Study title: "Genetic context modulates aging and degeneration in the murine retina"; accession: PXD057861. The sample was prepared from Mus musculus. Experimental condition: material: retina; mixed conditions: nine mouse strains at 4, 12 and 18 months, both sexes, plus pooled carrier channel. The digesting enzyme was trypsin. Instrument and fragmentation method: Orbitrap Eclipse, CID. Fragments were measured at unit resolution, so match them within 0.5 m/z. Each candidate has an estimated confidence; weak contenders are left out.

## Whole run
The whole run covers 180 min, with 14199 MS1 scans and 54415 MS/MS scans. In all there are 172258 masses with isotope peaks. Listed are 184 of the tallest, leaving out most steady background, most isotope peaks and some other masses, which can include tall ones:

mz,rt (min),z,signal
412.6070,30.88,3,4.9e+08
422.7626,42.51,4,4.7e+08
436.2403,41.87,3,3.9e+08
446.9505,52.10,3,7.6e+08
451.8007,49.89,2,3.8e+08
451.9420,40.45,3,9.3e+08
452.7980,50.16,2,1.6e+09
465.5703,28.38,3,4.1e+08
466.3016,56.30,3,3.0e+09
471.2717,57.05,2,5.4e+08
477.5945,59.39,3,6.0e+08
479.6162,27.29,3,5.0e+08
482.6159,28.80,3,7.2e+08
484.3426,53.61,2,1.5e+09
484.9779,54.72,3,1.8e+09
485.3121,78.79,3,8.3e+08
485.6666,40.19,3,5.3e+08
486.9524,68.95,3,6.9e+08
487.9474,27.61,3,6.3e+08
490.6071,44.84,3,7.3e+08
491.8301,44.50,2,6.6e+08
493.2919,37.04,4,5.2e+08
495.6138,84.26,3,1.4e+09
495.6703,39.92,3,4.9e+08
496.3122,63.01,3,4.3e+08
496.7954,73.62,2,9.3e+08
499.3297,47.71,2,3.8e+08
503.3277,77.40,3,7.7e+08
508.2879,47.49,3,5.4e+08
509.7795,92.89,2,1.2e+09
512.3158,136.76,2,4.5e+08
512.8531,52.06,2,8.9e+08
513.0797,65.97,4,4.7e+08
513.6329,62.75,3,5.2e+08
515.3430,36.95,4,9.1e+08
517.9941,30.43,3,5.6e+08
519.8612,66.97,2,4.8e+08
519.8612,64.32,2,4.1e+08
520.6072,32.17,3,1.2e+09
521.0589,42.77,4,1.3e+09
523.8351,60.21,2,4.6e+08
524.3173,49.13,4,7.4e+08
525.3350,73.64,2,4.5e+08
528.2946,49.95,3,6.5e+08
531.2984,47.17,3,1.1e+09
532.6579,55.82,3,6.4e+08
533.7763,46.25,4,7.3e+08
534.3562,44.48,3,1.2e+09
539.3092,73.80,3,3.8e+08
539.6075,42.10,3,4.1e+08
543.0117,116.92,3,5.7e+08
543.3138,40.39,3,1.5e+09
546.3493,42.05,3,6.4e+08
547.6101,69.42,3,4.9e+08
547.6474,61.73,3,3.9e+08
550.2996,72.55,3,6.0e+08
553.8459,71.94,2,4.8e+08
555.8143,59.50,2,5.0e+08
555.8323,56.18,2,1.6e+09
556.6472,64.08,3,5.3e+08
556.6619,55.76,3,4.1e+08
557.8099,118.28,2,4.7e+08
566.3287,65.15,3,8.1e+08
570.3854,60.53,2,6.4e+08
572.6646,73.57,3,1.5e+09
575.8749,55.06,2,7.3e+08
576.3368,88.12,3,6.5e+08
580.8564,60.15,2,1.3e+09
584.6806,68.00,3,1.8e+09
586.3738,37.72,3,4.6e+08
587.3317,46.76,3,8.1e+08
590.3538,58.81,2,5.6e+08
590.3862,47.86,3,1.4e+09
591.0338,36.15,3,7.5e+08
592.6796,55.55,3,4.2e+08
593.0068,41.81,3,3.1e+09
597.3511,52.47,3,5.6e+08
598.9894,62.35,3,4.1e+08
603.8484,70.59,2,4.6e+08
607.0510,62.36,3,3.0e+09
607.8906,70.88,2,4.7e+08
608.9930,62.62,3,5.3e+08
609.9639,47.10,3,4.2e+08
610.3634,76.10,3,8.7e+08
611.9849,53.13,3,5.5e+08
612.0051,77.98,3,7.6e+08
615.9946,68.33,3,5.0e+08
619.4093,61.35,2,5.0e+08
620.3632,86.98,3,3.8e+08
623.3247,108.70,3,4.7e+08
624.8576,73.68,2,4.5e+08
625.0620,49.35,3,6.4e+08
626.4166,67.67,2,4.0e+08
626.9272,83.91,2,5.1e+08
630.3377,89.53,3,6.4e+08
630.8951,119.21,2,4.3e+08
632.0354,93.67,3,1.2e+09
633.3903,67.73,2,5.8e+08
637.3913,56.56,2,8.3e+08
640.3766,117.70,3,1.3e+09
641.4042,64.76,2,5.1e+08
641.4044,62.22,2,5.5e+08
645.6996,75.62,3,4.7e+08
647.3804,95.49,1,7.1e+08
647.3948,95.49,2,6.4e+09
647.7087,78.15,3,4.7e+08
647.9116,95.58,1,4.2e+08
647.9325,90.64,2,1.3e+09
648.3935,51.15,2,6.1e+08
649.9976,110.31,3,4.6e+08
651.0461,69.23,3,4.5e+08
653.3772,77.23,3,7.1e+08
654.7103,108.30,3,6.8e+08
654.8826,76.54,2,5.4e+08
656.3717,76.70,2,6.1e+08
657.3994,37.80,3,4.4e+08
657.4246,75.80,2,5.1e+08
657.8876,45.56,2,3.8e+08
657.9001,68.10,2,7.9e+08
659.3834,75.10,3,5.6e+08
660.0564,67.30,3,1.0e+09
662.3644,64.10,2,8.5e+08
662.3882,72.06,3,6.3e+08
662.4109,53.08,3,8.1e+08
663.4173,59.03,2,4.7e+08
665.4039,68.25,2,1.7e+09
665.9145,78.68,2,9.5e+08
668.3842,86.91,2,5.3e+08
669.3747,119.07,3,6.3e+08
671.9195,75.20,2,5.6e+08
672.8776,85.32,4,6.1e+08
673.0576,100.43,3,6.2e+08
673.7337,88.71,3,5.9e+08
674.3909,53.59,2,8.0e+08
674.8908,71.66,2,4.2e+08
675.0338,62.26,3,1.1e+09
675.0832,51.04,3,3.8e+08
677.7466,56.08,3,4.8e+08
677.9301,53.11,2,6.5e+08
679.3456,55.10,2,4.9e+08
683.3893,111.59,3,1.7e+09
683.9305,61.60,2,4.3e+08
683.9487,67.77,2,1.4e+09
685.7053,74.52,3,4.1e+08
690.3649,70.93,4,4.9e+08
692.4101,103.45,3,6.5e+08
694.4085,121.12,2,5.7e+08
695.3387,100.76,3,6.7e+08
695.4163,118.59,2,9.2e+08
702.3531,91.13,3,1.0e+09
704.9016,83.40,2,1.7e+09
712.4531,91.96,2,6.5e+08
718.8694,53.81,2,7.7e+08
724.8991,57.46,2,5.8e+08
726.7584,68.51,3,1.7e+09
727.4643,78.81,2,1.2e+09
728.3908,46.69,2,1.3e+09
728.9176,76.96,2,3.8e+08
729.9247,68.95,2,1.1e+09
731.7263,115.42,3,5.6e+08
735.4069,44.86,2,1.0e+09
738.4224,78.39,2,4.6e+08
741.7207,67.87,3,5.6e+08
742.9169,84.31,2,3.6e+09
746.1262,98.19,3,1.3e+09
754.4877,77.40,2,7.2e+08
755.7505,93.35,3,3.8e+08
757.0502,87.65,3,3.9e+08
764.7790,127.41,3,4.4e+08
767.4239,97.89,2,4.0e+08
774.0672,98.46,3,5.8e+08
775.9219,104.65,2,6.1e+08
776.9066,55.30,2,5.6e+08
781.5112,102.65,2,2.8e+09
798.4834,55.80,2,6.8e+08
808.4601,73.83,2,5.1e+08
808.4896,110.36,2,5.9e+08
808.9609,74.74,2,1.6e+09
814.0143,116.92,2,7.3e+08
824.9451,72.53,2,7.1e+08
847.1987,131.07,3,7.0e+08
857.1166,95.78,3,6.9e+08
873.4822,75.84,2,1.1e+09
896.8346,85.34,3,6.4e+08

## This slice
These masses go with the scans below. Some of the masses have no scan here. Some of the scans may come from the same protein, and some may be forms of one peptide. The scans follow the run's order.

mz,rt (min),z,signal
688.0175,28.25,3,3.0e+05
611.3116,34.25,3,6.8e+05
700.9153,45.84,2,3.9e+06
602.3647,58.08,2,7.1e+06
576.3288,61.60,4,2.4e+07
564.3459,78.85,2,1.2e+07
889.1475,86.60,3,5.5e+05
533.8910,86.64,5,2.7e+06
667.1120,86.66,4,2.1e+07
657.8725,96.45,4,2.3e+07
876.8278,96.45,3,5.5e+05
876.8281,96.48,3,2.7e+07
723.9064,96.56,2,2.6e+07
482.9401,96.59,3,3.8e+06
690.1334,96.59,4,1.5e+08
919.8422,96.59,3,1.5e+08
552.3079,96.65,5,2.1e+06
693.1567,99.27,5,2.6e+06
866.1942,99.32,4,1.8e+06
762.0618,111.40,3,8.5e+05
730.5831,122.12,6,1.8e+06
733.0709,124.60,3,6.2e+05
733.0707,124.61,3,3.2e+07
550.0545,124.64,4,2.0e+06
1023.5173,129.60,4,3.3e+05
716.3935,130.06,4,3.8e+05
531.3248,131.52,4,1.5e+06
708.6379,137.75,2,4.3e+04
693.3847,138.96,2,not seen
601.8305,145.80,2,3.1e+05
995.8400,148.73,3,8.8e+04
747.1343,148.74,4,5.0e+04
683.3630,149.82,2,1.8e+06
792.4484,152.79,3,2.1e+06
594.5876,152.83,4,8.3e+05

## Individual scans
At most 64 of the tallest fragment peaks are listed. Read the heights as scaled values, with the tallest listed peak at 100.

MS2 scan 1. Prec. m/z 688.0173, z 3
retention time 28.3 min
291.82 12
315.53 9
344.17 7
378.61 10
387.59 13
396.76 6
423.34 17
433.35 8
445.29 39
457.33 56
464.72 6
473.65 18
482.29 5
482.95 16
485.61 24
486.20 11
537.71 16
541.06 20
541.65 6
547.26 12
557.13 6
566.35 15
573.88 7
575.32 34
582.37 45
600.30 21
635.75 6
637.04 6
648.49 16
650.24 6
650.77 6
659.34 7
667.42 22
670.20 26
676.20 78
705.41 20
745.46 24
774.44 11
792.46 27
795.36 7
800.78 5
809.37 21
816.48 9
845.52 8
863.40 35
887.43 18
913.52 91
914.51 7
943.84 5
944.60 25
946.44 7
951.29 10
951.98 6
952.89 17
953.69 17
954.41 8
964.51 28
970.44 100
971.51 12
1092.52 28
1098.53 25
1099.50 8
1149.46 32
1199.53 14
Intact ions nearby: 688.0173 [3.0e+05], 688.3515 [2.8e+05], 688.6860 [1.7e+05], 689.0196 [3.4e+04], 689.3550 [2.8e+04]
Proposed peptides: {"[TMTpro]-QNTGSATQGPAYHGVNR": 0.99}
From: AT-rich interactive domain-containing protein 1A (Arid1a, A2BH40)
Labelled peaks: {"y4": 445.29, "y5": 582.37, "y5²⁺": 291.82, "y6": 745.46, "y7": 816.48, "y8": 913.52, "y8²⁺": 457.33, "y9": 970.44, "y9²⁺": 486.20, "y10": 1098.53, "y11": 1199.53, "y11²⁺": 600.30, "y12²⁺": 635.75, "b1": 433.35, "b3": 648.49, "b4": 705.41, "b5": 792.46, "b5²⁺": 396.76, "b6": 863.40, "b7": 964.51, "b7²⁺": 482.95, "b8": 1092.52, "b9": 1149.46, "b9²⁺": 575.32, "b11²⁺": 659.34, "b13²⁺": 809.37, "b15²⁺": 887.43, "b16²⁺": 944.60, "b5-H2O": 774.44, "b6-H2O": 845.52, "b7-H2O": 946.44, "b9-H2O²⁺": 566.35, "b2 or b8²⁺": 547.26, "y8 M+1": 914.51, "y9 M+1": 971.51, "y10 M+1": 1099.50}

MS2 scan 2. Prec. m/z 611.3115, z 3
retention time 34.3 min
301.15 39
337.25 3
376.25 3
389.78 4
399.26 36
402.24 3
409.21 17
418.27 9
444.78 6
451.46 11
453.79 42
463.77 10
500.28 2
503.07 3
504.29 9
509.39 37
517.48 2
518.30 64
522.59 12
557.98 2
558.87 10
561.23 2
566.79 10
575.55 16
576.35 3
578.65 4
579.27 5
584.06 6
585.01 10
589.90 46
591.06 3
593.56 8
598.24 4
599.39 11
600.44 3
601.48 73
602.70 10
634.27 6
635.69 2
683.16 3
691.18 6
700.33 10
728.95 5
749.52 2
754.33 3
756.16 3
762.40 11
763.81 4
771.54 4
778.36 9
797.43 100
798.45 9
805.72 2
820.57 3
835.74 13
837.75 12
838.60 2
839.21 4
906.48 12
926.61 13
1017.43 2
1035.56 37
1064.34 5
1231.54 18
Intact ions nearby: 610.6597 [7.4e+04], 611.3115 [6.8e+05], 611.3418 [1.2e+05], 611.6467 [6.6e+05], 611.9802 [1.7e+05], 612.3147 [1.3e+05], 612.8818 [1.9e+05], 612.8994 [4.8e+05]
Proposed peptides: {"[TMTpro]-GGGGTGSGAEPVPGASNR": 0.99}
From: Protein unc-119 homolog A (Unc119, Q9Z2R6)
Labelled peaks: {"y3": 376.25, "y5": 504.29, "y6": 601.48, "y6²⁺": 301.15, "y7": 700.33, "y8": 797.43, "y8²⁺": 399.26, "y9": 926.61, "y9²⁺": 463.77, "b5": 634.27, "b7": 778.36, "b8²⁺": 418.27, "b9": 906.48, "b9²⁺": 453.79, "b10": 1035.56, "b10²⁺": 518.30, "b11²⁺": 566.79, "b12": 1231.54, "b15²⁺": 728.95, "b9-H2O²⁺": 444.78, "b10-H2O²⁺": 509.39, "b11-H2O²⁺": 557.98, "b17-H2O²⁺": 820.57, "y8 M+1": 798.45}

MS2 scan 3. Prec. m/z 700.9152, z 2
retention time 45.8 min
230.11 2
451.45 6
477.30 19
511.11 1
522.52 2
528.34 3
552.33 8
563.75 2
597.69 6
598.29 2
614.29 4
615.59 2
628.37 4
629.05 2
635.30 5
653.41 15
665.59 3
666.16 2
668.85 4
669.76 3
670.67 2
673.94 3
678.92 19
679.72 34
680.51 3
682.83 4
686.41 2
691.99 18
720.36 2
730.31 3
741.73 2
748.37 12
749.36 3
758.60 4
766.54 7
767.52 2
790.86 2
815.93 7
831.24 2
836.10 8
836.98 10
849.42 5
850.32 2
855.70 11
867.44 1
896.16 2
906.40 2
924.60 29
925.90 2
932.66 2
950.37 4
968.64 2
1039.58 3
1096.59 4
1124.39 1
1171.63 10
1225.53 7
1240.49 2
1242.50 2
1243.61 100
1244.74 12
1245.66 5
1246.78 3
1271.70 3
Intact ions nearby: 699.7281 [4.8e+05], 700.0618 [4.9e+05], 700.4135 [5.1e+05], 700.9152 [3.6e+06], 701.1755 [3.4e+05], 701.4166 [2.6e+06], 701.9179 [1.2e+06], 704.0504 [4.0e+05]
Proposed peptides: {"[TMTpro]-GDGTITTK[TMTpro]": 0.99}
From: Calmodulin-1 (Calm1, P0DP26)
Labelled peaks: {"y1": 451.45, "y2": 552.33, "y3": 653.41, "y4": 766.54, "y6": 924.60, "y7": 1039.58, "b2": 477.30, "b4": 635.30, "b5": 748.37, "b6": 849.42, "b7": 950.37, "b5-H2O": 730.31, "p-H2O²⁺": 691.99, "b5 M+1": 749.36, "y4 M+1": 767.52, "b6 M+1": 850.32}

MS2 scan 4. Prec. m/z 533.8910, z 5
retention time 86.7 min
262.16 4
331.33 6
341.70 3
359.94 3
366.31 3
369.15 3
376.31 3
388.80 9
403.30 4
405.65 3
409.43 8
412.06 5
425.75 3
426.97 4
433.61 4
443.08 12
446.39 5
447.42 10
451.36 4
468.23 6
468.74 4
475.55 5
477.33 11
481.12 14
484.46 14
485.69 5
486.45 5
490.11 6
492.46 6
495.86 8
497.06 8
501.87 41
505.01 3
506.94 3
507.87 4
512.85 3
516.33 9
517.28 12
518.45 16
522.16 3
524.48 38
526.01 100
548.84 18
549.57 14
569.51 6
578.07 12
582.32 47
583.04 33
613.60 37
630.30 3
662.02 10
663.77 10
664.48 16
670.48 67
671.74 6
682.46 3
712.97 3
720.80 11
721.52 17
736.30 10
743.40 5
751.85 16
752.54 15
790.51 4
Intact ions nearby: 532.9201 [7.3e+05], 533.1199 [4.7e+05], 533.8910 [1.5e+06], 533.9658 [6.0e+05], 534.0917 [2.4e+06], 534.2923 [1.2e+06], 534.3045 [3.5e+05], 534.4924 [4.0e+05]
Proposed peptides: {"[TMTpro]-K[TMTpro]DDEENYLDLFSHK[TMTpro]": 0.99}
From: KH domain-containing, RNA-binding, signal transduction-associated protein 1 (Khdrbs1, Q60749)
Labelled peaks: {"y1": 451.36, "y6²⁺": 526.01, "y7²⁺": 582.32, "y7³⁺": 388.80, "y8²⁺": 663.77, "y8³⁺": 443.08, "y9²⁺": 720.80, "y9³⁺": 481.12, "b3²⁺": 484.46, "b4²⁺": 548.84, "b5²⁺": 613.60, "b6²⁺": 670.48, "b7²⁺": 751.85}

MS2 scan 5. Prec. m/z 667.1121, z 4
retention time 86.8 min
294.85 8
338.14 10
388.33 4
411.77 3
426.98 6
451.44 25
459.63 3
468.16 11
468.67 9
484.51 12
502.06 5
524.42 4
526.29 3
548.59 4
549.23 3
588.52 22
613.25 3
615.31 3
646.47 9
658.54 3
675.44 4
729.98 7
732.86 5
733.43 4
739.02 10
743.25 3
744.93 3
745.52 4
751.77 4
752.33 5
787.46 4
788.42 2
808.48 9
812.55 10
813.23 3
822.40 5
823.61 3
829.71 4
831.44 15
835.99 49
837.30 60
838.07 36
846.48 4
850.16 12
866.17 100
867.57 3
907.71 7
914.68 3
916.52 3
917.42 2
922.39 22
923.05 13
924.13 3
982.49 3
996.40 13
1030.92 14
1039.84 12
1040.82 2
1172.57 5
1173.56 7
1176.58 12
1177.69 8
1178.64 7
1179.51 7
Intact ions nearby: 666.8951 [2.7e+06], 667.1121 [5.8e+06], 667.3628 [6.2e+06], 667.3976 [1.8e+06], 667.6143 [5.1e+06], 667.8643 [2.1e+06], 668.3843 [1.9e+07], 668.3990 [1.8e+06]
Proposed peptides: {"[TMTpro]-K[TMTpro]DDEENYLDLFSHK[TMTpro]": 0.99}
From: KH domain-containing, RNA-binding, signal transduction-associated protein 1 (Khdrbs1, Q60749)
Labelled peaks: {"y1": 451.44, "y2": 588.52, "y2²⁺": 294.85, "y3": 675.44, "y3²⁺": 338.14, "y4": 822.40, "y5²⁺": 468.16, "y11²⁺": 850.16, "y12²⁺": 907.71, "b3²⁺": 484.51, "b8²⁺": 808.48, "b9²⁺": 866.17, "b10²⁺": 922.39, "b11²⁺": 996.40, "b12²⁺": 1039.84, "b12-H2O²⁺ or b12-NH3²⁺": 1030.92}

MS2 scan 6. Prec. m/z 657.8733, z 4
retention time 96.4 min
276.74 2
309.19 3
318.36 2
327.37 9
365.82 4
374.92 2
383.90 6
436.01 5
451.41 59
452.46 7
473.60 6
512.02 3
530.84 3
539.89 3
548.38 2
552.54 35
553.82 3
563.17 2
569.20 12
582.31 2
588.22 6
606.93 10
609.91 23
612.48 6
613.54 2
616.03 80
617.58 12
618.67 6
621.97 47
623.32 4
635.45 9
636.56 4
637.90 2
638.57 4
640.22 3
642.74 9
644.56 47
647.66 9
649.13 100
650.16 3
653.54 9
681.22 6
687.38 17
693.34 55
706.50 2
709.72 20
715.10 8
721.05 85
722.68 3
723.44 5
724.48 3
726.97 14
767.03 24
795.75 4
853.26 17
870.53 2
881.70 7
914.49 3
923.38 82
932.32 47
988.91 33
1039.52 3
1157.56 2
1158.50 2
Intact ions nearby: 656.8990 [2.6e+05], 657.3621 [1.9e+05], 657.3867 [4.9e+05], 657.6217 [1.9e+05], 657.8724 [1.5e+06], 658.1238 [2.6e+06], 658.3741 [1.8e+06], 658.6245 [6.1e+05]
Relative to scan 3, this peptide measures about 1227.65 Da heavier. The peaks in common include scan 3's y1, y2 and y3.
Proposed peptides: {"[TMTpro]-AFSLFDK[TMTpro]DGDGTITTK[TMTpro]": 0.99}
From: Calmodulin-1 (Calm1, P0DP26)
Labelled peaks: {"y1": 451.41, "y2": 552.54, "y2²⁺": 276.74, "y3": 653.54, "y3²⁺": 327.37, "y4²⁺": 383.90, "b4": 723.44, "b5": 870.53, "b7²⁺": 709.72, "b8²⁺": 767.03, "b9²⁺": 795.75, "b10²⁺": 853.26, "b11²⁺": 881.70, "b12²⁺": 932.32, "b13²⁺": 988.91, "y3-H2O": 635.45, "y1 M+1": 452.46, "b4 M+1": 724.48}

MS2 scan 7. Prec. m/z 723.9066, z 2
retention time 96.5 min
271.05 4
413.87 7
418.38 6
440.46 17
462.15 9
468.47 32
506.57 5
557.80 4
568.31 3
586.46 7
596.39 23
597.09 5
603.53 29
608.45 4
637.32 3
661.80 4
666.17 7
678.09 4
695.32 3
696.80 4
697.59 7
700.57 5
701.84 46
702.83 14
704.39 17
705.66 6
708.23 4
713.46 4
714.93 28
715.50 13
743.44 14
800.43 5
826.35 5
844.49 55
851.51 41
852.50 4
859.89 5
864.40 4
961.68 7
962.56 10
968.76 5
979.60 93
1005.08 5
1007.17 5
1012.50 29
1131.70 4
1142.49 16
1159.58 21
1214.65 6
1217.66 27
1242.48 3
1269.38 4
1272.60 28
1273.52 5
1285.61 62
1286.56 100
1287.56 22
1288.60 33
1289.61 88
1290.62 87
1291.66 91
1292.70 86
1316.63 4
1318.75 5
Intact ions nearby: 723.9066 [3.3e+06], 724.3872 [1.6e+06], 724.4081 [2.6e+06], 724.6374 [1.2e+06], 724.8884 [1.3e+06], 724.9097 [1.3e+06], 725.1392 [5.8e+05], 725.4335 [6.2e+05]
Proposed peptides: {"[TMTpro]-YQFTPAFLR": 0.99}
From: Protein unc-119 homolog A (Unc119, Q9Z2R6) (or a close relative)
Labelled peaks: {"y5": 603.53, "y6": 704.39, "y7": 851.51, "y8": 979.60, "b1": 468.47, "b2": 596.39, "b3": 743.44, "b4": 844.49, "b6": 1012.50, "b7": 1159.58, "b8": 1272.60, "y5-NH3": 586.46, "y8-H2O": 961.68, "y8-NH3": 962.56, "a1": 440.46, "a2": 568.31, "a7": 1131.70, "p-H2O²⁺": 714.93, "y7 M+1": 852.50, "b8 M+1": 1273.52}

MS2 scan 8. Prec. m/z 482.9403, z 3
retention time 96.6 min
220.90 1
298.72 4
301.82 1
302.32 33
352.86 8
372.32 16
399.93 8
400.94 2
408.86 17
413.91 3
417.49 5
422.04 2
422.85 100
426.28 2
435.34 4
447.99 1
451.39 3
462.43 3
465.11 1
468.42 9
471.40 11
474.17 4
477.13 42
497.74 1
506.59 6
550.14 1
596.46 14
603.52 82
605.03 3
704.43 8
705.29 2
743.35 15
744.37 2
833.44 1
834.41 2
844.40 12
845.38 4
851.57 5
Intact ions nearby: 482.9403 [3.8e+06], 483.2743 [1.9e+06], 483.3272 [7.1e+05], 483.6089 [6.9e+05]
The same neutral mass as scan 7, at another charge and at about the same time. Recurring here: scan 7's b1, b2, b3, b4, y5, y6 and y7.
Proposed peptides: {"[TMTpro]-YQFTPAFLR": 0.99}
From: Protein unc-119 homolog A (Unc119, Q9Z2R6) (or a close relative)
Labelled peaks: {"y3": 435.34, "y4": 506.59, "y5": 603.52, "y5²⁺": 302.32, "y6": 704.43, "y6²⁺": 352.86, "y7": 851.57, "b1": 468.42, "b2": 596.46, "b3": 743.35, "b3²⁺": 372.32, "b4": 844.40, "b4²⁺": 422.85, "b5²⁺": 471.40, "b4-H2O²⁺": 413.91, "b5-H2O²⁺": 462.43, "p-H2O³⁺": 477.13, "y6 M+1": 705.29, "b3 M+1": 744.37, "b4 M+1": 845.38}

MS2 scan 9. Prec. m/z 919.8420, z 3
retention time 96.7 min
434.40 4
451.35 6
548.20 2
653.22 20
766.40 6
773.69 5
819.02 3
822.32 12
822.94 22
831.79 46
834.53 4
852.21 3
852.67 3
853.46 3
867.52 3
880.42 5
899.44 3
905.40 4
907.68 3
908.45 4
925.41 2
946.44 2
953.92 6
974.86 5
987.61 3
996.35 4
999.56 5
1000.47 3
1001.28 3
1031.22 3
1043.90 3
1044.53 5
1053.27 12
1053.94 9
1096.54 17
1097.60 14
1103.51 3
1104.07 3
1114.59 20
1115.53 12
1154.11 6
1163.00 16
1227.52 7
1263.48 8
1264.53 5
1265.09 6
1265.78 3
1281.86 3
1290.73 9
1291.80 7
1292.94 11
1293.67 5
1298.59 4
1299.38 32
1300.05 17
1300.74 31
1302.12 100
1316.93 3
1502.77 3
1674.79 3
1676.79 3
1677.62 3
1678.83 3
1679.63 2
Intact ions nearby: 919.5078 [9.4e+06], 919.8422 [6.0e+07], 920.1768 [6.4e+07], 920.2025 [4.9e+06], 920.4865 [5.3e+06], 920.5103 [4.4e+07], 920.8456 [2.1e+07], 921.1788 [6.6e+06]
Compared with scan 6, the neutral mass is about 129.04 Da heavier. Recurring here: that scan's y1 and y3. Moved by the same mass, divided by the ion's charge: that scan's b5 to 999.56 (b6 here), b8²⁺ to 831.79 (b9²⁺ here), b12²⁺ to 996.35 (b13²⁺ here), b13²⁺ to 1053.27 (b14²⁺ here).
Proposed peptides: {"[TMTpro]-EAFSLFDK[TMTpro]DGDGTITTK[TMTpro]": 0.99}
From: Calmodulin-1 (Calm1, P0DP26)
Labelled peaks: {"y1": 451.35, "y3": 653.22, "y4": 766.40, "y5": 867.52, "y14²⁺": 1053.94, "y16²⁺": 1163.00, "b6": 999.56, "b7": 1114.59, "b9²⁺": 831.79, "b13²⁺": 996.35, "b14²⁺": 1053.27, "b15²⁺": 1103.51, "y10²⁺ or b9-H2O²⁺": 822.32, "y8 or b7-H2O": 1096.54, "b6 M+1": 1000.47, "b7 M+1": 1115.53}

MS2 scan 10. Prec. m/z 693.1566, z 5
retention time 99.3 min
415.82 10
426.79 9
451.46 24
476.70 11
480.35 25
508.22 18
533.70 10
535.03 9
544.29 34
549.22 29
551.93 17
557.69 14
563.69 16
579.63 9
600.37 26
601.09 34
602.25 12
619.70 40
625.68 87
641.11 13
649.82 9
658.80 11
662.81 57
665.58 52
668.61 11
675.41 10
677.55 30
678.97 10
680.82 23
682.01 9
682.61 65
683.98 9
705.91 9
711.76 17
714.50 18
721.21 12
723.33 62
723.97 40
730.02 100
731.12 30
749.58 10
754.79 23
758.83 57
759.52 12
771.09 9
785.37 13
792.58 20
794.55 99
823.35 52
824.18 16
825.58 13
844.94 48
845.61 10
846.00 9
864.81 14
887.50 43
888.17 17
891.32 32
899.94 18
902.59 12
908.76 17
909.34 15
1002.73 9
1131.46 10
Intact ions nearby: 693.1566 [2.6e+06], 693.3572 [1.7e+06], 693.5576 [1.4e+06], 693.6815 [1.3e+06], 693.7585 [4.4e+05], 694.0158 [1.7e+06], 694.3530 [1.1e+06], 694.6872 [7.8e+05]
Proposed peptides: {"[TMTpro]-VPTHIVDYSEAEQTEEELQEEIHK[TMTpro]": 0.99}
From: Mitochondrial Rho GTPase 2 (Rhot2, Q8JZN7)
Labelled peaks: {"y1": 451.46, "y6²⁺": 544.29, "y7²⁺": 601.09, "y8²⁺": 665.58, "y9²⁺": 730.02, "y10²⁺": 794.55, "y11²⁺": 844.94, "y12²⁺": 909.34, "b5²⁺": 426.79, "b10²⁺": 723.33, "b11²⁺": 758.83, "b12²⁺": 823.35, "b13²⁺": 887.50, "b15²⁺": 1002.73, "b17²⁺": 1131.46}

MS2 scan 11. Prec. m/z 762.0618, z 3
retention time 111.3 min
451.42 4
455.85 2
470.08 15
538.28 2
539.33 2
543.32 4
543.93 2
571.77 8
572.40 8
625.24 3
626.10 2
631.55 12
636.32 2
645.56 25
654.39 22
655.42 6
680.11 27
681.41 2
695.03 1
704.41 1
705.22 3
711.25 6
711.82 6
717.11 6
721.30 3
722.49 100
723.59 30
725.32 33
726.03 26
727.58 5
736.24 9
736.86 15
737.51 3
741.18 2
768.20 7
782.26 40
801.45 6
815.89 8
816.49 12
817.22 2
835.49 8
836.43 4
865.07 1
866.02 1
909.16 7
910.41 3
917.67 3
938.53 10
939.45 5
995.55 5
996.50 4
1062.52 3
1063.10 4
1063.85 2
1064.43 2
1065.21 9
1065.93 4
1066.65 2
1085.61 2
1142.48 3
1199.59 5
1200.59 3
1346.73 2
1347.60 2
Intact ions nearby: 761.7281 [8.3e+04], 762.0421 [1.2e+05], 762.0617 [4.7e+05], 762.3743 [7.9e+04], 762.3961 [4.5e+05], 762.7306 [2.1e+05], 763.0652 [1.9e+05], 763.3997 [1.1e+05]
Proposed peptides: {"[TMTpro]-SFDFHFGFC[Carbamidomethyl]IPSSK[TMTpro]": 0.99}
From: Protein unc-119 homolog A (Unc119, Q9Z2R6)
Labelled peaks: {"y1": 451.42, "y4": 722.49, "y5": 835.49, "y6": 995.55, "y8": 1199.59, "y9": 1346.73, "y11²⁺": 815.89, "b2": 539.33, "b3": 654.39, "b4": 801.45, "b5": 938.53, "b5²⁺": 470.08, "b6": 1085.61, "b6²⁺": 543.32, "b8²⁺": 645.56, "b9²⁺": 725.32, "b10²⁺": 782.26, "b13²⁺": 917.67, "b3 M+1": 655.42, "y4 M+1": 723.59, "y5 M+1": 836.43, "b5 M+1": 939.45, "y6 M+1": 996.50, "y8 M+1": 1200.59}

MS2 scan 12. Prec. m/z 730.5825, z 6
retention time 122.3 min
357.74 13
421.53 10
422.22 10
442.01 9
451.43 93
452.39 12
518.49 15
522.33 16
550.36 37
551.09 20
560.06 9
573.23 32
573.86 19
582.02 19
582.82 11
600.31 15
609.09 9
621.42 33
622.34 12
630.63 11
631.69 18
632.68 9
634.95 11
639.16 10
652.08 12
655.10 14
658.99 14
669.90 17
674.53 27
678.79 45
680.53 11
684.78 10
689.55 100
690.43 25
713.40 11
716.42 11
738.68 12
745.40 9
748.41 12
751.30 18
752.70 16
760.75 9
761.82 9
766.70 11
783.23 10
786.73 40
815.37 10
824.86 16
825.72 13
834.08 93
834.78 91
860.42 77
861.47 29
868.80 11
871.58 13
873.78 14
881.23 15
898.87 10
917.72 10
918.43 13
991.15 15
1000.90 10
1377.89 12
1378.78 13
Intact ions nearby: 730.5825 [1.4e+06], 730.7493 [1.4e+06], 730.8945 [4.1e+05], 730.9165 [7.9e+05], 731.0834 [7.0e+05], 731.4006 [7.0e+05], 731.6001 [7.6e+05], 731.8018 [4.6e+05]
Proposed peptides: {"[TMTpro]-ASPATQPPPLLPPSTPGPDATVVGSAPTPLLPPSATAAVK[TMTpro] at M+1": 0.90}
From: KH domain-containing, RNA-binding, signal transduction-associated protein 1 (Khdrbs1, Q60749)
Labelled peaks: {"y1": 451.43, "y2": 550.36, "y3": 621.42, "y9²⁺": 573.23, "y14²⁺": 834.08, "y18²⁺": 991.15, "b6": 860.42, "b11": 1377.89, "b11²⁺": 689.55, "b13²⁺": 786.73, "y4-H2O": 674.53, "y1 M+1": 452.39, "y3 M+1": 622.34, "b6 M+1": 861.47}

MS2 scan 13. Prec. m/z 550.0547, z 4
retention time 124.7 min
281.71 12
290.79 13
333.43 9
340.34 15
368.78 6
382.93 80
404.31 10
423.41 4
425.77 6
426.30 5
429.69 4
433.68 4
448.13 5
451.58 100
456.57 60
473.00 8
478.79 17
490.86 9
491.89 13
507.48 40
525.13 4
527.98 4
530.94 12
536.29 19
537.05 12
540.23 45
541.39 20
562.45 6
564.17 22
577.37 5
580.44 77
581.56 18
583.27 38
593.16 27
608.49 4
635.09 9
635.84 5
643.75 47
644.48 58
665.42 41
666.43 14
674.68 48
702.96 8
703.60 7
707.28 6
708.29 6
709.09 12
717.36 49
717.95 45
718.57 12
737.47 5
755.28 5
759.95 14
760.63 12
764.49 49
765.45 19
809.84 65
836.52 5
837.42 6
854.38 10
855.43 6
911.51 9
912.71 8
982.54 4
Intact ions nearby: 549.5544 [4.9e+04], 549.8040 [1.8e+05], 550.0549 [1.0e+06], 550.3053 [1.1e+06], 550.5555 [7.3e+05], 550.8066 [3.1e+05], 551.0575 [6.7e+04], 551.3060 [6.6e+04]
Proposed peptides: {"[TMTpro]-VFNVFC[Carbamidomethyl]LYGNVEK[TMTpro]": 0.99}
From: Heterogeneous nuclear ribonucleoprotein L (Hnrnpl, Q8R081)
Labelled peaks: {"y1": 451.58, "y2": 580.44, "y2²⁺": 290.79, "y3²⁺": 340.34, "y5²⁺": 425.77, "y6²⁺": 507.48, "y7²⁺": 564.17, "y8²⁺": 643.75, "y9²⁺": 717.36, "b1": 404.31, "b3": 665.42, "b3²⁺": 333.43, "b4": 764.49, "b5": 911.51, "b6²⁺": 536.29, "b7²⁺": 593.16, "b8²⁺": 674.68, "b9²⁺": 702.96, "b10²⁺": 759.95, "b11²⁺": 809.84, "y2-H2O": 562.45, "y8-H2O²⁺": 635.09, "y2 M+1": 581.56, "b3 M+1": 666.43, "b4 M+1": 765.45}

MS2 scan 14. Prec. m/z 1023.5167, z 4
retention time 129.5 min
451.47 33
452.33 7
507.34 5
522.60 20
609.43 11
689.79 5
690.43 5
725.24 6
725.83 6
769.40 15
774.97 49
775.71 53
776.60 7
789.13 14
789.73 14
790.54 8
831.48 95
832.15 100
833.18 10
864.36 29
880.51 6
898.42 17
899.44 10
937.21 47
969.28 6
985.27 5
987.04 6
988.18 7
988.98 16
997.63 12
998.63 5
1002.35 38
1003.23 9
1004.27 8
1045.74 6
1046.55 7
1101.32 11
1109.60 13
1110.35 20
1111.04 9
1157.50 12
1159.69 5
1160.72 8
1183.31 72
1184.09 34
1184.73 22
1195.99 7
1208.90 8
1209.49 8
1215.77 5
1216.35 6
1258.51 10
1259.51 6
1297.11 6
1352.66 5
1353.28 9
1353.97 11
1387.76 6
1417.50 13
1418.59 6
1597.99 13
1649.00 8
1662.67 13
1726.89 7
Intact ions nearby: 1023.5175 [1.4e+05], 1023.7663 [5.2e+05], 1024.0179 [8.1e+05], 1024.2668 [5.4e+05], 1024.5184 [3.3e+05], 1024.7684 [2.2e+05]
Proposed peptides: {"[TMTpro]-SDLRPGSTMEAVLPIMSQFPEIETC[Carbamidomethyl]VEC[Carbamidomethyl]SAK[TMTpro]": 0.99}
From: Mitochondrial Rho GTPase 2 (Rhot2, Q8JZN7)
Labelled peaks: {"y1": 451.47, "y2": 522.60, "y3": 609.43, "y4": 769.40, "y5": 898.42, "y6": 997.63, "y7": 1157.50, "y8": 1258.51, "y9": 1387.76, "y12": 1726.89, "y12²⁺": 864.36, "y18²⁺": 1215.77, "b2": 507.34, "b10²⁺": 689.79, "b12²⁺": 774.97, "b13²⁺": 831.48, "b16²⁺": 1002.35, "b18²⁺": 1109.60, "b19²⁺": 1183.31, "b22²⁺": 1352.66, "b23²⁺": 1417.50, "y1 M+1": 452.33, "y5 M+1": 899.44, "y6 M+1": 998.63, "y8 M+1": 1259.51}

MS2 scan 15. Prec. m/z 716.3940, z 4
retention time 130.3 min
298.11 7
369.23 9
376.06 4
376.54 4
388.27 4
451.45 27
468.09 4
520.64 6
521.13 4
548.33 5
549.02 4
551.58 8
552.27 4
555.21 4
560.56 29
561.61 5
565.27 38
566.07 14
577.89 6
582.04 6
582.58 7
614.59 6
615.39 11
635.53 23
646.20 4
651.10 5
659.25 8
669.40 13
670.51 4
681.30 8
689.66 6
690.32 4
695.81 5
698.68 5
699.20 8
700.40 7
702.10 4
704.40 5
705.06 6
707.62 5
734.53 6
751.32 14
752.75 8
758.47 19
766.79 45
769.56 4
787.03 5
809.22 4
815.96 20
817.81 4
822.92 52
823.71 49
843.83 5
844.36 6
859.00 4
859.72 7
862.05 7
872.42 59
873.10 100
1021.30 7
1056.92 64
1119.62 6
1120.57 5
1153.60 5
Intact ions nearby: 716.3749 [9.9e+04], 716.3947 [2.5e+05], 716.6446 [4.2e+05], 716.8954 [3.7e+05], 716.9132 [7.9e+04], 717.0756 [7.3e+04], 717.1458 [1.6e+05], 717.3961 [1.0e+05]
Proposed peptides: {"[TMTpro]-EHLIDELDYVLVPAEAWNK[TMTpro]": 0.99}
From: Ubiquitin carboxyl-terminal hydrolase 4 (Usp4, P35123)
Labelled peaks: {"y1": 451.45, "y2": 565.27, "y3": 751.32, "y7": 1119.62, "y7²⁺": 560.56, "b8²⁺": 635.53, "b10²⁺": 766.79, "b11²⁺": 822.92, "b12²⁺": 872.42, "b15²⁺": 1021.30, "b16²⁺": 1056.92, "y2-NH3": 548.33, "y7 M+1": 1120.57}

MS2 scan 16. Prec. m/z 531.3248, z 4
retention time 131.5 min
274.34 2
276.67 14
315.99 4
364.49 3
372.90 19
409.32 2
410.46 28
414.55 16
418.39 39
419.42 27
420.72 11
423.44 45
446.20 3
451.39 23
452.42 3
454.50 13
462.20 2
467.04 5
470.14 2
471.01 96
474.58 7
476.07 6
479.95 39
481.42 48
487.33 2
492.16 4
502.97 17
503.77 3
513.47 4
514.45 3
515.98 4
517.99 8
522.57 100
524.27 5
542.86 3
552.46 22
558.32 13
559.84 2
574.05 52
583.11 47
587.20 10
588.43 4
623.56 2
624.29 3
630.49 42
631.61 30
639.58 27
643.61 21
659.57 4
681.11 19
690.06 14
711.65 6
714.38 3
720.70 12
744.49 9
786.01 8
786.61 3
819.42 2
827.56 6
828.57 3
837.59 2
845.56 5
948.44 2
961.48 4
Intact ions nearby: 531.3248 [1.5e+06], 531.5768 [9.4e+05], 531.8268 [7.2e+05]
Proposed peptides: {"[TMTpro]-VLNLTLVDLPGMTK[TMTpro]": 0.99}
From: Dynamin-1 (Dnm1, P39053)
Labelled peaks: {"y1": 451.39, "y2": 552.46, "y2²⁺": 276.67, "y5": 837.59, "y8²⁺": 583.11, "y9²⁺": 639.58, "y10²⁺": 690.06, "b4": 744.49, "b4²⁺": 372.90, "b5": 845.56, "b6²⁺": 479.95, "b8²⁺": 587.20, "b9²⁺": 643.61, "b11²⁺": 720.70, "b12²⁺": 786.01, "y10-H2O²⁺": 681.11, "y1 M+1": 452.42}

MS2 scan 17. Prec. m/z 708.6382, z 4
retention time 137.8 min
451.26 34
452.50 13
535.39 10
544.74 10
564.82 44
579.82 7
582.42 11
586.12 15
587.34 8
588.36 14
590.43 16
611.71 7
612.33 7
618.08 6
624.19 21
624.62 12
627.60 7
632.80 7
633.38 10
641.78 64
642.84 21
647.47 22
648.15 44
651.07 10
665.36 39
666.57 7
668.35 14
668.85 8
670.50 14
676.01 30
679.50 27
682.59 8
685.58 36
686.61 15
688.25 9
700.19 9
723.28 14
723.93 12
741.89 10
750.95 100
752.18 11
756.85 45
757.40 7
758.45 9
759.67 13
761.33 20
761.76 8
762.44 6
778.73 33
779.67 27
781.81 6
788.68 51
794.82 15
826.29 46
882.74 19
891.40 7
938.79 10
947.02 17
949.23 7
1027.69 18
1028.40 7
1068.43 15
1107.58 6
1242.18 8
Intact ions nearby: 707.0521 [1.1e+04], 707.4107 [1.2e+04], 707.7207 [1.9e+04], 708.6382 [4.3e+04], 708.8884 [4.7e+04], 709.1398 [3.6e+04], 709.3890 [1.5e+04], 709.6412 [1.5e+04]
Proposed peptides: no reliable match

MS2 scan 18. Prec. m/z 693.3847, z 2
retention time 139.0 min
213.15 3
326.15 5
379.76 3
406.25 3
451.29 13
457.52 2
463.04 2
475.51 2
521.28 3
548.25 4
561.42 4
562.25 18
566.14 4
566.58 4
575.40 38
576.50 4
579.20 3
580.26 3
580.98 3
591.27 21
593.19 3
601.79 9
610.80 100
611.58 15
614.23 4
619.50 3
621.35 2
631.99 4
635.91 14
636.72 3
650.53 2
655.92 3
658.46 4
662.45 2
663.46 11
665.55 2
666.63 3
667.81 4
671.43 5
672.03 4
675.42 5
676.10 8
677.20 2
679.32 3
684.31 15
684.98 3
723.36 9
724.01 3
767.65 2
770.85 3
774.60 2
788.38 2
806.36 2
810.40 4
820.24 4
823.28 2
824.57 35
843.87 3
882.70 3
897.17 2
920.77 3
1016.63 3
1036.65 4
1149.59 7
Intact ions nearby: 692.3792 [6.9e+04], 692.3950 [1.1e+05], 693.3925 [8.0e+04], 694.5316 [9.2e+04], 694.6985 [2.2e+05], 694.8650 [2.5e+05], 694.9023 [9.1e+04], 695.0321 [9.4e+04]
Proposed peptides: {"[TMTpro]-TGLFTPDLAF": 0.99}
From: a variant or close relative of Dynamin-1 (Dnm1, P39053)
Labelled peaks: {"y5": 562.25, "y6": 663.46, "y7": 810.40, "b1": 406.25, "b4": 723.36, "b5": 824.57, "b7": 1036.65, "b8": 1149.59, "a3": 548.25, "p-H2O²⁺": 684.31}

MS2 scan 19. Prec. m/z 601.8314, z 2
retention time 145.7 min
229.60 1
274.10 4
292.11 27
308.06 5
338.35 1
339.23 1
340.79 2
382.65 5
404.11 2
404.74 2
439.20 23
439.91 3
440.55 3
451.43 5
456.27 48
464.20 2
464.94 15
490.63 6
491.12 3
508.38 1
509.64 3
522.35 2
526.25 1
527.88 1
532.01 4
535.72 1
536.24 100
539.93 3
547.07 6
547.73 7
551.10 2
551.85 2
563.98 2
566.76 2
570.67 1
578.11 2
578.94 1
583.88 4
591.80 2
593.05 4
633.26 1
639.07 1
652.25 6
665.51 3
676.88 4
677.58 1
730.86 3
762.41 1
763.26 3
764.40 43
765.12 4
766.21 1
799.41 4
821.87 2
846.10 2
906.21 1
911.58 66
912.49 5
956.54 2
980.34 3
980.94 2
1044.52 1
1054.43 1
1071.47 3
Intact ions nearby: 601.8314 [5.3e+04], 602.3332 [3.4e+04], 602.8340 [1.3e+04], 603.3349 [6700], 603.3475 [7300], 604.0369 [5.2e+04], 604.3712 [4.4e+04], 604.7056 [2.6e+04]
Against scan 13, the neutral mass is about 994.54 Da lighter. The peaks in common include scan 13's b3, b4 and b5.
Proposed peptides: {"[TMTpro]-VFNVFC[Carbamidomethyl]L": 0.99}
From: Heterogeneous nuclear ribonucleoprotein L (Hnrnpl, Q8R081)
Labelled peaks: {"y2": 292.11, "y3": 439.20, "y5": 652.25, "y6": 799.41, "b3": 665.51, "b4": 764.40, "b5": 911.58, "b6": 1071.47, "y2-H2O": 274.10, "b5 M+1": 912.49}

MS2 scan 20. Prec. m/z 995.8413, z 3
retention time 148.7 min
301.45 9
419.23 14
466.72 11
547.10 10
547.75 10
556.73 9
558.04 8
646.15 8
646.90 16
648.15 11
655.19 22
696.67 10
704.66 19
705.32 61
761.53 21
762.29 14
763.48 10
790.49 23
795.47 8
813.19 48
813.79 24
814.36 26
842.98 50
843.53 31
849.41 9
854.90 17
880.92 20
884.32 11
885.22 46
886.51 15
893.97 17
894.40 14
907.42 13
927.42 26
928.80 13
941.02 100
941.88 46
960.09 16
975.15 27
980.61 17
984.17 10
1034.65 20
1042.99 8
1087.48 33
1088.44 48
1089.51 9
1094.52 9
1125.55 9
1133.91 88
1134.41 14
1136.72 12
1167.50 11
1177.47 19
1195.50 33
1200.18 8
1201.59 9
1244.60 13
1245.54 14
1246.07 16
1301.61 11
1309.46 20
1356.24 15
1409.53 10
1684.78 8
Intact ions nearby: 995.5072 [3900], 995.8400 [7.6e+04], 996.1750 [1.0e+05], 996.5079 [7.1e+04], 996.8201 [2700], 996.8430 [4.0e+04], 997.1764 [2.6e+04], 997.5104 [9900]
Proposed peptides: {"[TMTpro]-NPIYSITTDVLYTIC[Carbamidomethyl]NPC[Carbamidomethyl]GPVQR": 0.90}
From: Heterogeneous nuclear ribonucleoprotein L (Hnrnpl, Q8R081)
Labelled peaks: {"y7": 813.19, "y8": 927.42, "y9": 1087.48, "y11": 1301.61, "b1": 419.23, "b11²⁺": 761.53, "b12": 1684.78, "b12²⁺": 842.98, "b13²⁺": 893.97, "b19²⁺": 1244.60, "y7-H2O": 795.47, "b14-H2O²⁺": 941.02}

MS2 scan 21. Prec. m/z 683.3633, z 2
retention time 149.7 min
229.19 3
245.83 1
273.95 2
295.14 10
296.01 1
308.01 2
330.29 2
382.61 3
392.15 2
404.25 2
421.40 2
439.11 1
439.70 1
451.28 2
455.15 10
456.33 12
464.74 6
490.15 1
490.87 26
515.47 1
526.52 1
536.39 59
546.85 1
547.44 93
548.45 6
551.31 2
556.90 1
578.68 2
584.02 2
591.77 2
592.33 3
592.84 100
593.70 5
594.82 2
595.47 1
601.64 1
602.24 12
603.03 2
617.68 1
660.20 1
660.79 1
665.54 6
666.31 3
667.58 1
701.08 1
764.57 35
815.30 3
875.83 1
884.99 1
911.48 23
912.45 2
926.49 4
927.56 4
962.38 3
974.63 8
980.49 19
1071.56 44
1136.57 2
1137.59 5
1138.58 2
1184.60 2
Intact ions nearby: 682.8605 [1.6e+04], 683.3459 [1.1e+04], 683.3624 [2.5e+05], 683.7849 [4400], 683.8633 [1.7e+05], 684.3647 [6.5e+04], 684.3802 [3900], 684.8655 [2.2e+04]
Compared with scan 19, this peptide measures about 163.06 Da heavier. Shared peaks include that scan's b3, b4, b5 and b6. Moved by the same mass: that scan's y2 to 455.15 (y3 here), y3 to 602.24 (y4 here), y5 to 815.30 (y6 here), y6 to 962.38 (y7 here).
Proposed peptides: {"[TMTpro]-VFNVFC[Carbamidomethyl]LY": 0.99}
From: Heterogeneous nuclear ribonucleoprotein L (Hnrnpl, Q8R081)
Labelled peaks: {"y2": 295.14, "y3": 455.15, "y4": 602.24, "y6": 815.30, "y7": 962.38, "b2": 551.31, "b3": 665.54, "b4": 764.57, "b5": 911.48, "b6": 1071.56, "b5 M+1": 912.45}

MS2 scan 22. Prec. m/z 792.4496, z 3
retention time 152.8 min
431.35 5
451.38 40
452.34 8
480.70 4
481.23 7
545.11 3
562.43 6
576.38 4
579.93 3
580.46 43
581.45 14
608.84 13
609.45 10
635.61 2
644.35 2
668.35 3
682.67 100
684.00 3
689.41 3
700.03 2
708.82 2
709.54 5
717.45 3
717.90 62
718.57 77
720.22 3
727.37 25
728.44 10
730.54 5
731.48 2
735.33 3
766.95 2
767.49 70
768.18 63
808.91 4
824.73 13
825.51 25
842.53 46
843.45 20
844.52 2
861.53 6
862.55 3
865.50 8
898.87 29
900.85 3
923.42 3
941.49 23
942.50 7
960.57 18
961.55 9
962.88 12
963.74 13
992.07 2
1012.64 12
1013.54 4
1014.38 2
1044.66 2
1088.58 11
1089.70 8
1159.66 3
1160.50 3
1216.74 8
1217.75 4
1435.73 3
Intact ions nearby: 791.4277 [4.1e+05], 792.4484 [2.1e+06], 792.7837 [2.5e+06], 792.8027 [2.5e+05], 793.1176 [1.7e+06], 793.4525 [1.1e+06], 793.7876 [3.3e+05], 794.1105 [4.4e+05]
Proposed peptides: {"[TMTpro]-ALLQMVQQFAVDFEK[TMTpro]": 0.99}
From: Dynamin-1 (Dnm1, P39053) (or a close relative)
Labelled peaks: {"y1": 451.38, "y3": 727.37, "y4": 842.53, "y5": 941.49, "y6": 1012.64, "y7": 1159.66, "y8²⁺": 644.35, "b4": 730.54, "b5": 861.53, "b6": 960.57, "b7": 1088.58, "b7²⁺": 545.11, "b8": 1216.74, "b8²⁺": 608.84, "b9²⁺": 682.67, "b10²⁺": 717.90, "b11²⁺": 767.49, "b13²⁺": 898.87, "b14²⁺": 962.88, "y2-H2O": 562.43, "y2 or y7²⁺": 580.46, "y1 M+1": 452.34, "y3 M+1": 728.44, "b4 M+1": 731.48, "y4 M+1": 843.45, "b5 M+1": 862.55, "y5 M+1": 942.50, "b6 M+1": 961.55, "y6 M+1": 1013.54, "b7 M+1": 1089.70, "b8 M+1": 1217.75}

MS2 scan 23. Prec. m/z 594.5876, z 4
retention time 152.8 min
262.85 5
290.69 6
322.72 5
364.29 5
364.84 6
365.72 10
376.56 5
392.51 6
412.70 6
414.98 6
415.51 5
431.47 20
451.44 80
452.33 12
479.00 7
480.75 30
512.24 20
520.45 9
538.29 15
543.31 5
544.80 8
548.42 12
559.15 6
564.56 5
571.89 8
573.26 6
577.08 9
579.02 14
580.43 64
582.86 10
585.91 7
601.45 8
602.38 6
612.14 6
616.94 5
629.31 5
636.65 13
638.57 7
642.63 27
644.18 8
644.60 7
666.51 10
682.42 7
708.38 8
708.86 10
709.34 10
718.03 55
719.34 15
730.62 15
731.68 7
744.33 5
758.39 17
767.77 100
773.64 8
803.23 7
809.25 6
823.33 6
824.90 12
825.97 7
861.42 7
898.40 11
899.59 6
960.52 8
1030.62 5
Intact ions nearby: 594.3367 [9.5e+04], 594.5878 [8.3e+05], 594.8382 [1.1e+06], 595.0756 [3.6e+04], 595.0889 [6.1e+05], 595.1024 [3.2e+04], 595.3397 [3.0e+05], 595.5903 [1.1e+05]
The same neutral mass as scan 22, at another charge and at about the same time. Shared peaks include that scan's b4, b6, b7²⁺, b10²⁺, b11²⁺, b13²⁺, y1 and y8²⁺.
Proposed peptides: {"[TMTpro]-ALLQMVQQFAVDFEK[TMTpro]": 0.99}
From: Dynamin-1 (Dnm1, P39053) (or a close relative)
Labelled peaks: {"y1": 451.44, "y2": 580.43, "y8²⁺": 644.60, "b4": 730.62, "b5²⁺": 431.47, "b6": 960.52, "b7²⁺": 544.80, "b10²⁺": 718.03, "b11²⁺": 767.77, "b12²⁺": 824.90, "b13²⁺": 898.40, "y9²⁺ or b10-H2O²⁺": 708.86, "y10²⁺ or b11-H2O²⁺": 758.39, "y1 M+1": 452.33, "b4 M+1": 731.68}

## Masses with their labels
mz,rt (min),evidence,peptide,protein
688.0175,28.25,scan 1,[TMTpro]-QNTGSATQGPAYHGVNR,Arid1a
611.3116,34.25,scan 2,[TMTpro]-GGGGTGSGAEPVPGASNR,Unc119
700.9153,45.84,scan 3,[TMTpro]-GDGTITTK[TMTpro],Calm1
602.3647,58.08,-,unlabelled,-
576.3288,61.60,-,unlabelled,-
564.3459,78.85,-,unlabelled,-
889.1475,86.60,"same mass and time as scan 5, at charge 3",[TMTpro]-K[TMTpro]DDEENYLDLFSHK[TMTpro],Khdrbs1
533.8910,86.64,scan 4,[TMTpro]-K[TMTpro]DDEENYLDLFSHK[TMTpro],Khdrbs1
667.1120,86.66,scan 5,[TMTpro]-K[TMTpro]DDEENYLDLFSHK[TMTpro],Khdrbs1
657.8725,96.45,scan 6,[TMTpro]-AFSLFDK[TMTpro]DGDGTITTK[TMTpro],Calm1
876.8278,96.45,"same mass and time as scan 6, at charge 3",[TMTpro]-AFSLFDK[TMTpro]DGDGTITTK[TMTpro],Calm1
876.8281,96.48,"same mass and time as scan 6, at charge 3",[TMTpro]-AFSLFDK[TMTpro]DGDGTITTK[TMTpro],Calm1
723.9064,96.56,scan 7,[TMTpro]-YQFTPAFLR,Unc119 (or a close relative)
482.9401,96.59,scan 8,[TMTpro]-YQFTPAFLR,Unc119 (or a close relative)
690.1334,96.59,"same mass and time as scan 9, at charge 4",[TMTpro]-EAFSLFDK[TMTpro]DGDGTITTK[TMTpro],Calm1
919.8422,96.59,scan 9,[TMTpro]-EAFSLFDK[TMTpro]DGDGTITTK[TMTpro],Calm1
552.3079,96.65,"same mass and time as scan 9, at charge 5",[TMTpro]-EAFSLFDK[TMTpro]DGDGTITTK[TMTpro],Calm1
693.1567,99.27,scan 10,[TMTpro]-VPTHIVDYSEAEQTEEELQEEIHK[TMTpro],Rhot2
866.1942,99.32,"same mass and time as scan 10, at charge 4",[TMTpro]-VPTHIVDYSEAEQTEEELQEEIHK[TMTpro],Rhot2
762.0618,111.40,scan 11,[TMTpro]-SFDFHFGFC[Carbamidomethyl]IPSSK[TMTpro],Unc119
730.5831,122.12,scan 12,[TMTpro]-ASPATQPPPLLPPSTPGPDATVVGSAPTPLLPPSATAAVK[TMTpro] at M+1,Khdrbs1
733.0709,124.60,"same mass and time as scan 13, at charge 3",[TMTpro]-VFNVFC[Carbamidomethyl]LYGNVEK[TMTpro],Hnrnpl
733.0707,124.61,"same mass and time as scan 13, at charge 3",[TMTpro]-VFNVFC[Carbamidomethyl]LYGNVEK[TMTpro],Hnrnpl
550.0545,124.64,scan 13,[TMTpro]-VFNVFC[Carbamidomethyl]LYGNVEK[TMTpro],Hnrnpl
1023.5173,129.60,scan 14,[TMTpro]-SDLRPGSTMEAVLPIMSQFPEIETC[Carbamidomethyl]VEC[Carbamidomethyl]SAK[TMTpro],Rhot2
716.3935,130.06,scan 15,[TMTpro]-EHLIDELDYVLVPAEAWNK[TMTpro],Usp4
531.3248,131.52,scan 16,[TMTpro]-VLNLTLVDLPGMTK[TMTpro],Dnm1
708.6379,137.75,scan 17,unlabelled,-
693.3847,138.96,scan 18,[TMTpro]-TGLFTPDLAF,a variant or close relative of Dnm1
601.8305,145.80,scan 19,[TMTpro]-VFNVFC[Carbamidomethyl]L,Hnrnpl
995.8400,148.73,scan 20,[TMTpro]-NPIYSITTDVLYTIC[Carbamidomethyl]NPC[Carbamidomethyl]GPVQR,Hnrnpl
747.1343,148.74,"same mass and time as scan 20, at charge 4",[TMTpro]-NPIYSITTDVLYTIC[Carbamidomethyl]NPC[Carbamidomethyl]GPVQR,Hnrnpl
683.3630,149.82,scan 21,[TMTpro]-VFNVFC[Carbamidomethyl]LY,Hnrnpl
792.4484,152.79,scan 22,[TMTpro]-ALLQMVQQFAVDFEK[TMTpro],Dnm1 (or a close relative)
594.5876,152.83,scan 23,[TMTpro]-ALLQMVQQFAVDFEK[TMTpro],Dnm1 (or a close relative)

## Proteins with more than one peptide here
- Scans 2, 7, 8 and 11: 3 peptides of Protein unc-119 homolog A (Unc119, Q9Z2R6). These scans cover residues 6-23, 131-139 and 174-187 of its 240 residues. 1 of the peptides could also come from a close relative.
- Scans 3, 6 and 9: 3 peptides of Calmodulin-1 (Calm1, P0DP26). These scans cover residues 15-31 of its 149 residues.
- Scans 4, 5 and 12: 2 peptides of KH domain-containing, RNA-binding, signal transduction-associated protein 1 (Khdrbs1, Q60749). These scans cover residues 57-96 and 139-152 of its 443 residues.
- Scans 10 and 14: 2 peptides of Mitochondrial Rho GTPase 2 (Rhot2, Q8JZN7). These scans cover residues 51-74 and 120-150 of its 620 residues.
- Scans 13, 19, 20 and 21: 4 peptides of Heterogeneous nuclear ribonucleoprotein L (Hnrnpl, Q8R081). These scans cover residues 198-220 and 396-408 of its 586 residues.
- Scans 16, 18, 22 and 23: 3 peptides of Dynamin-1 (Dnm1, P39053) or of its close relatives.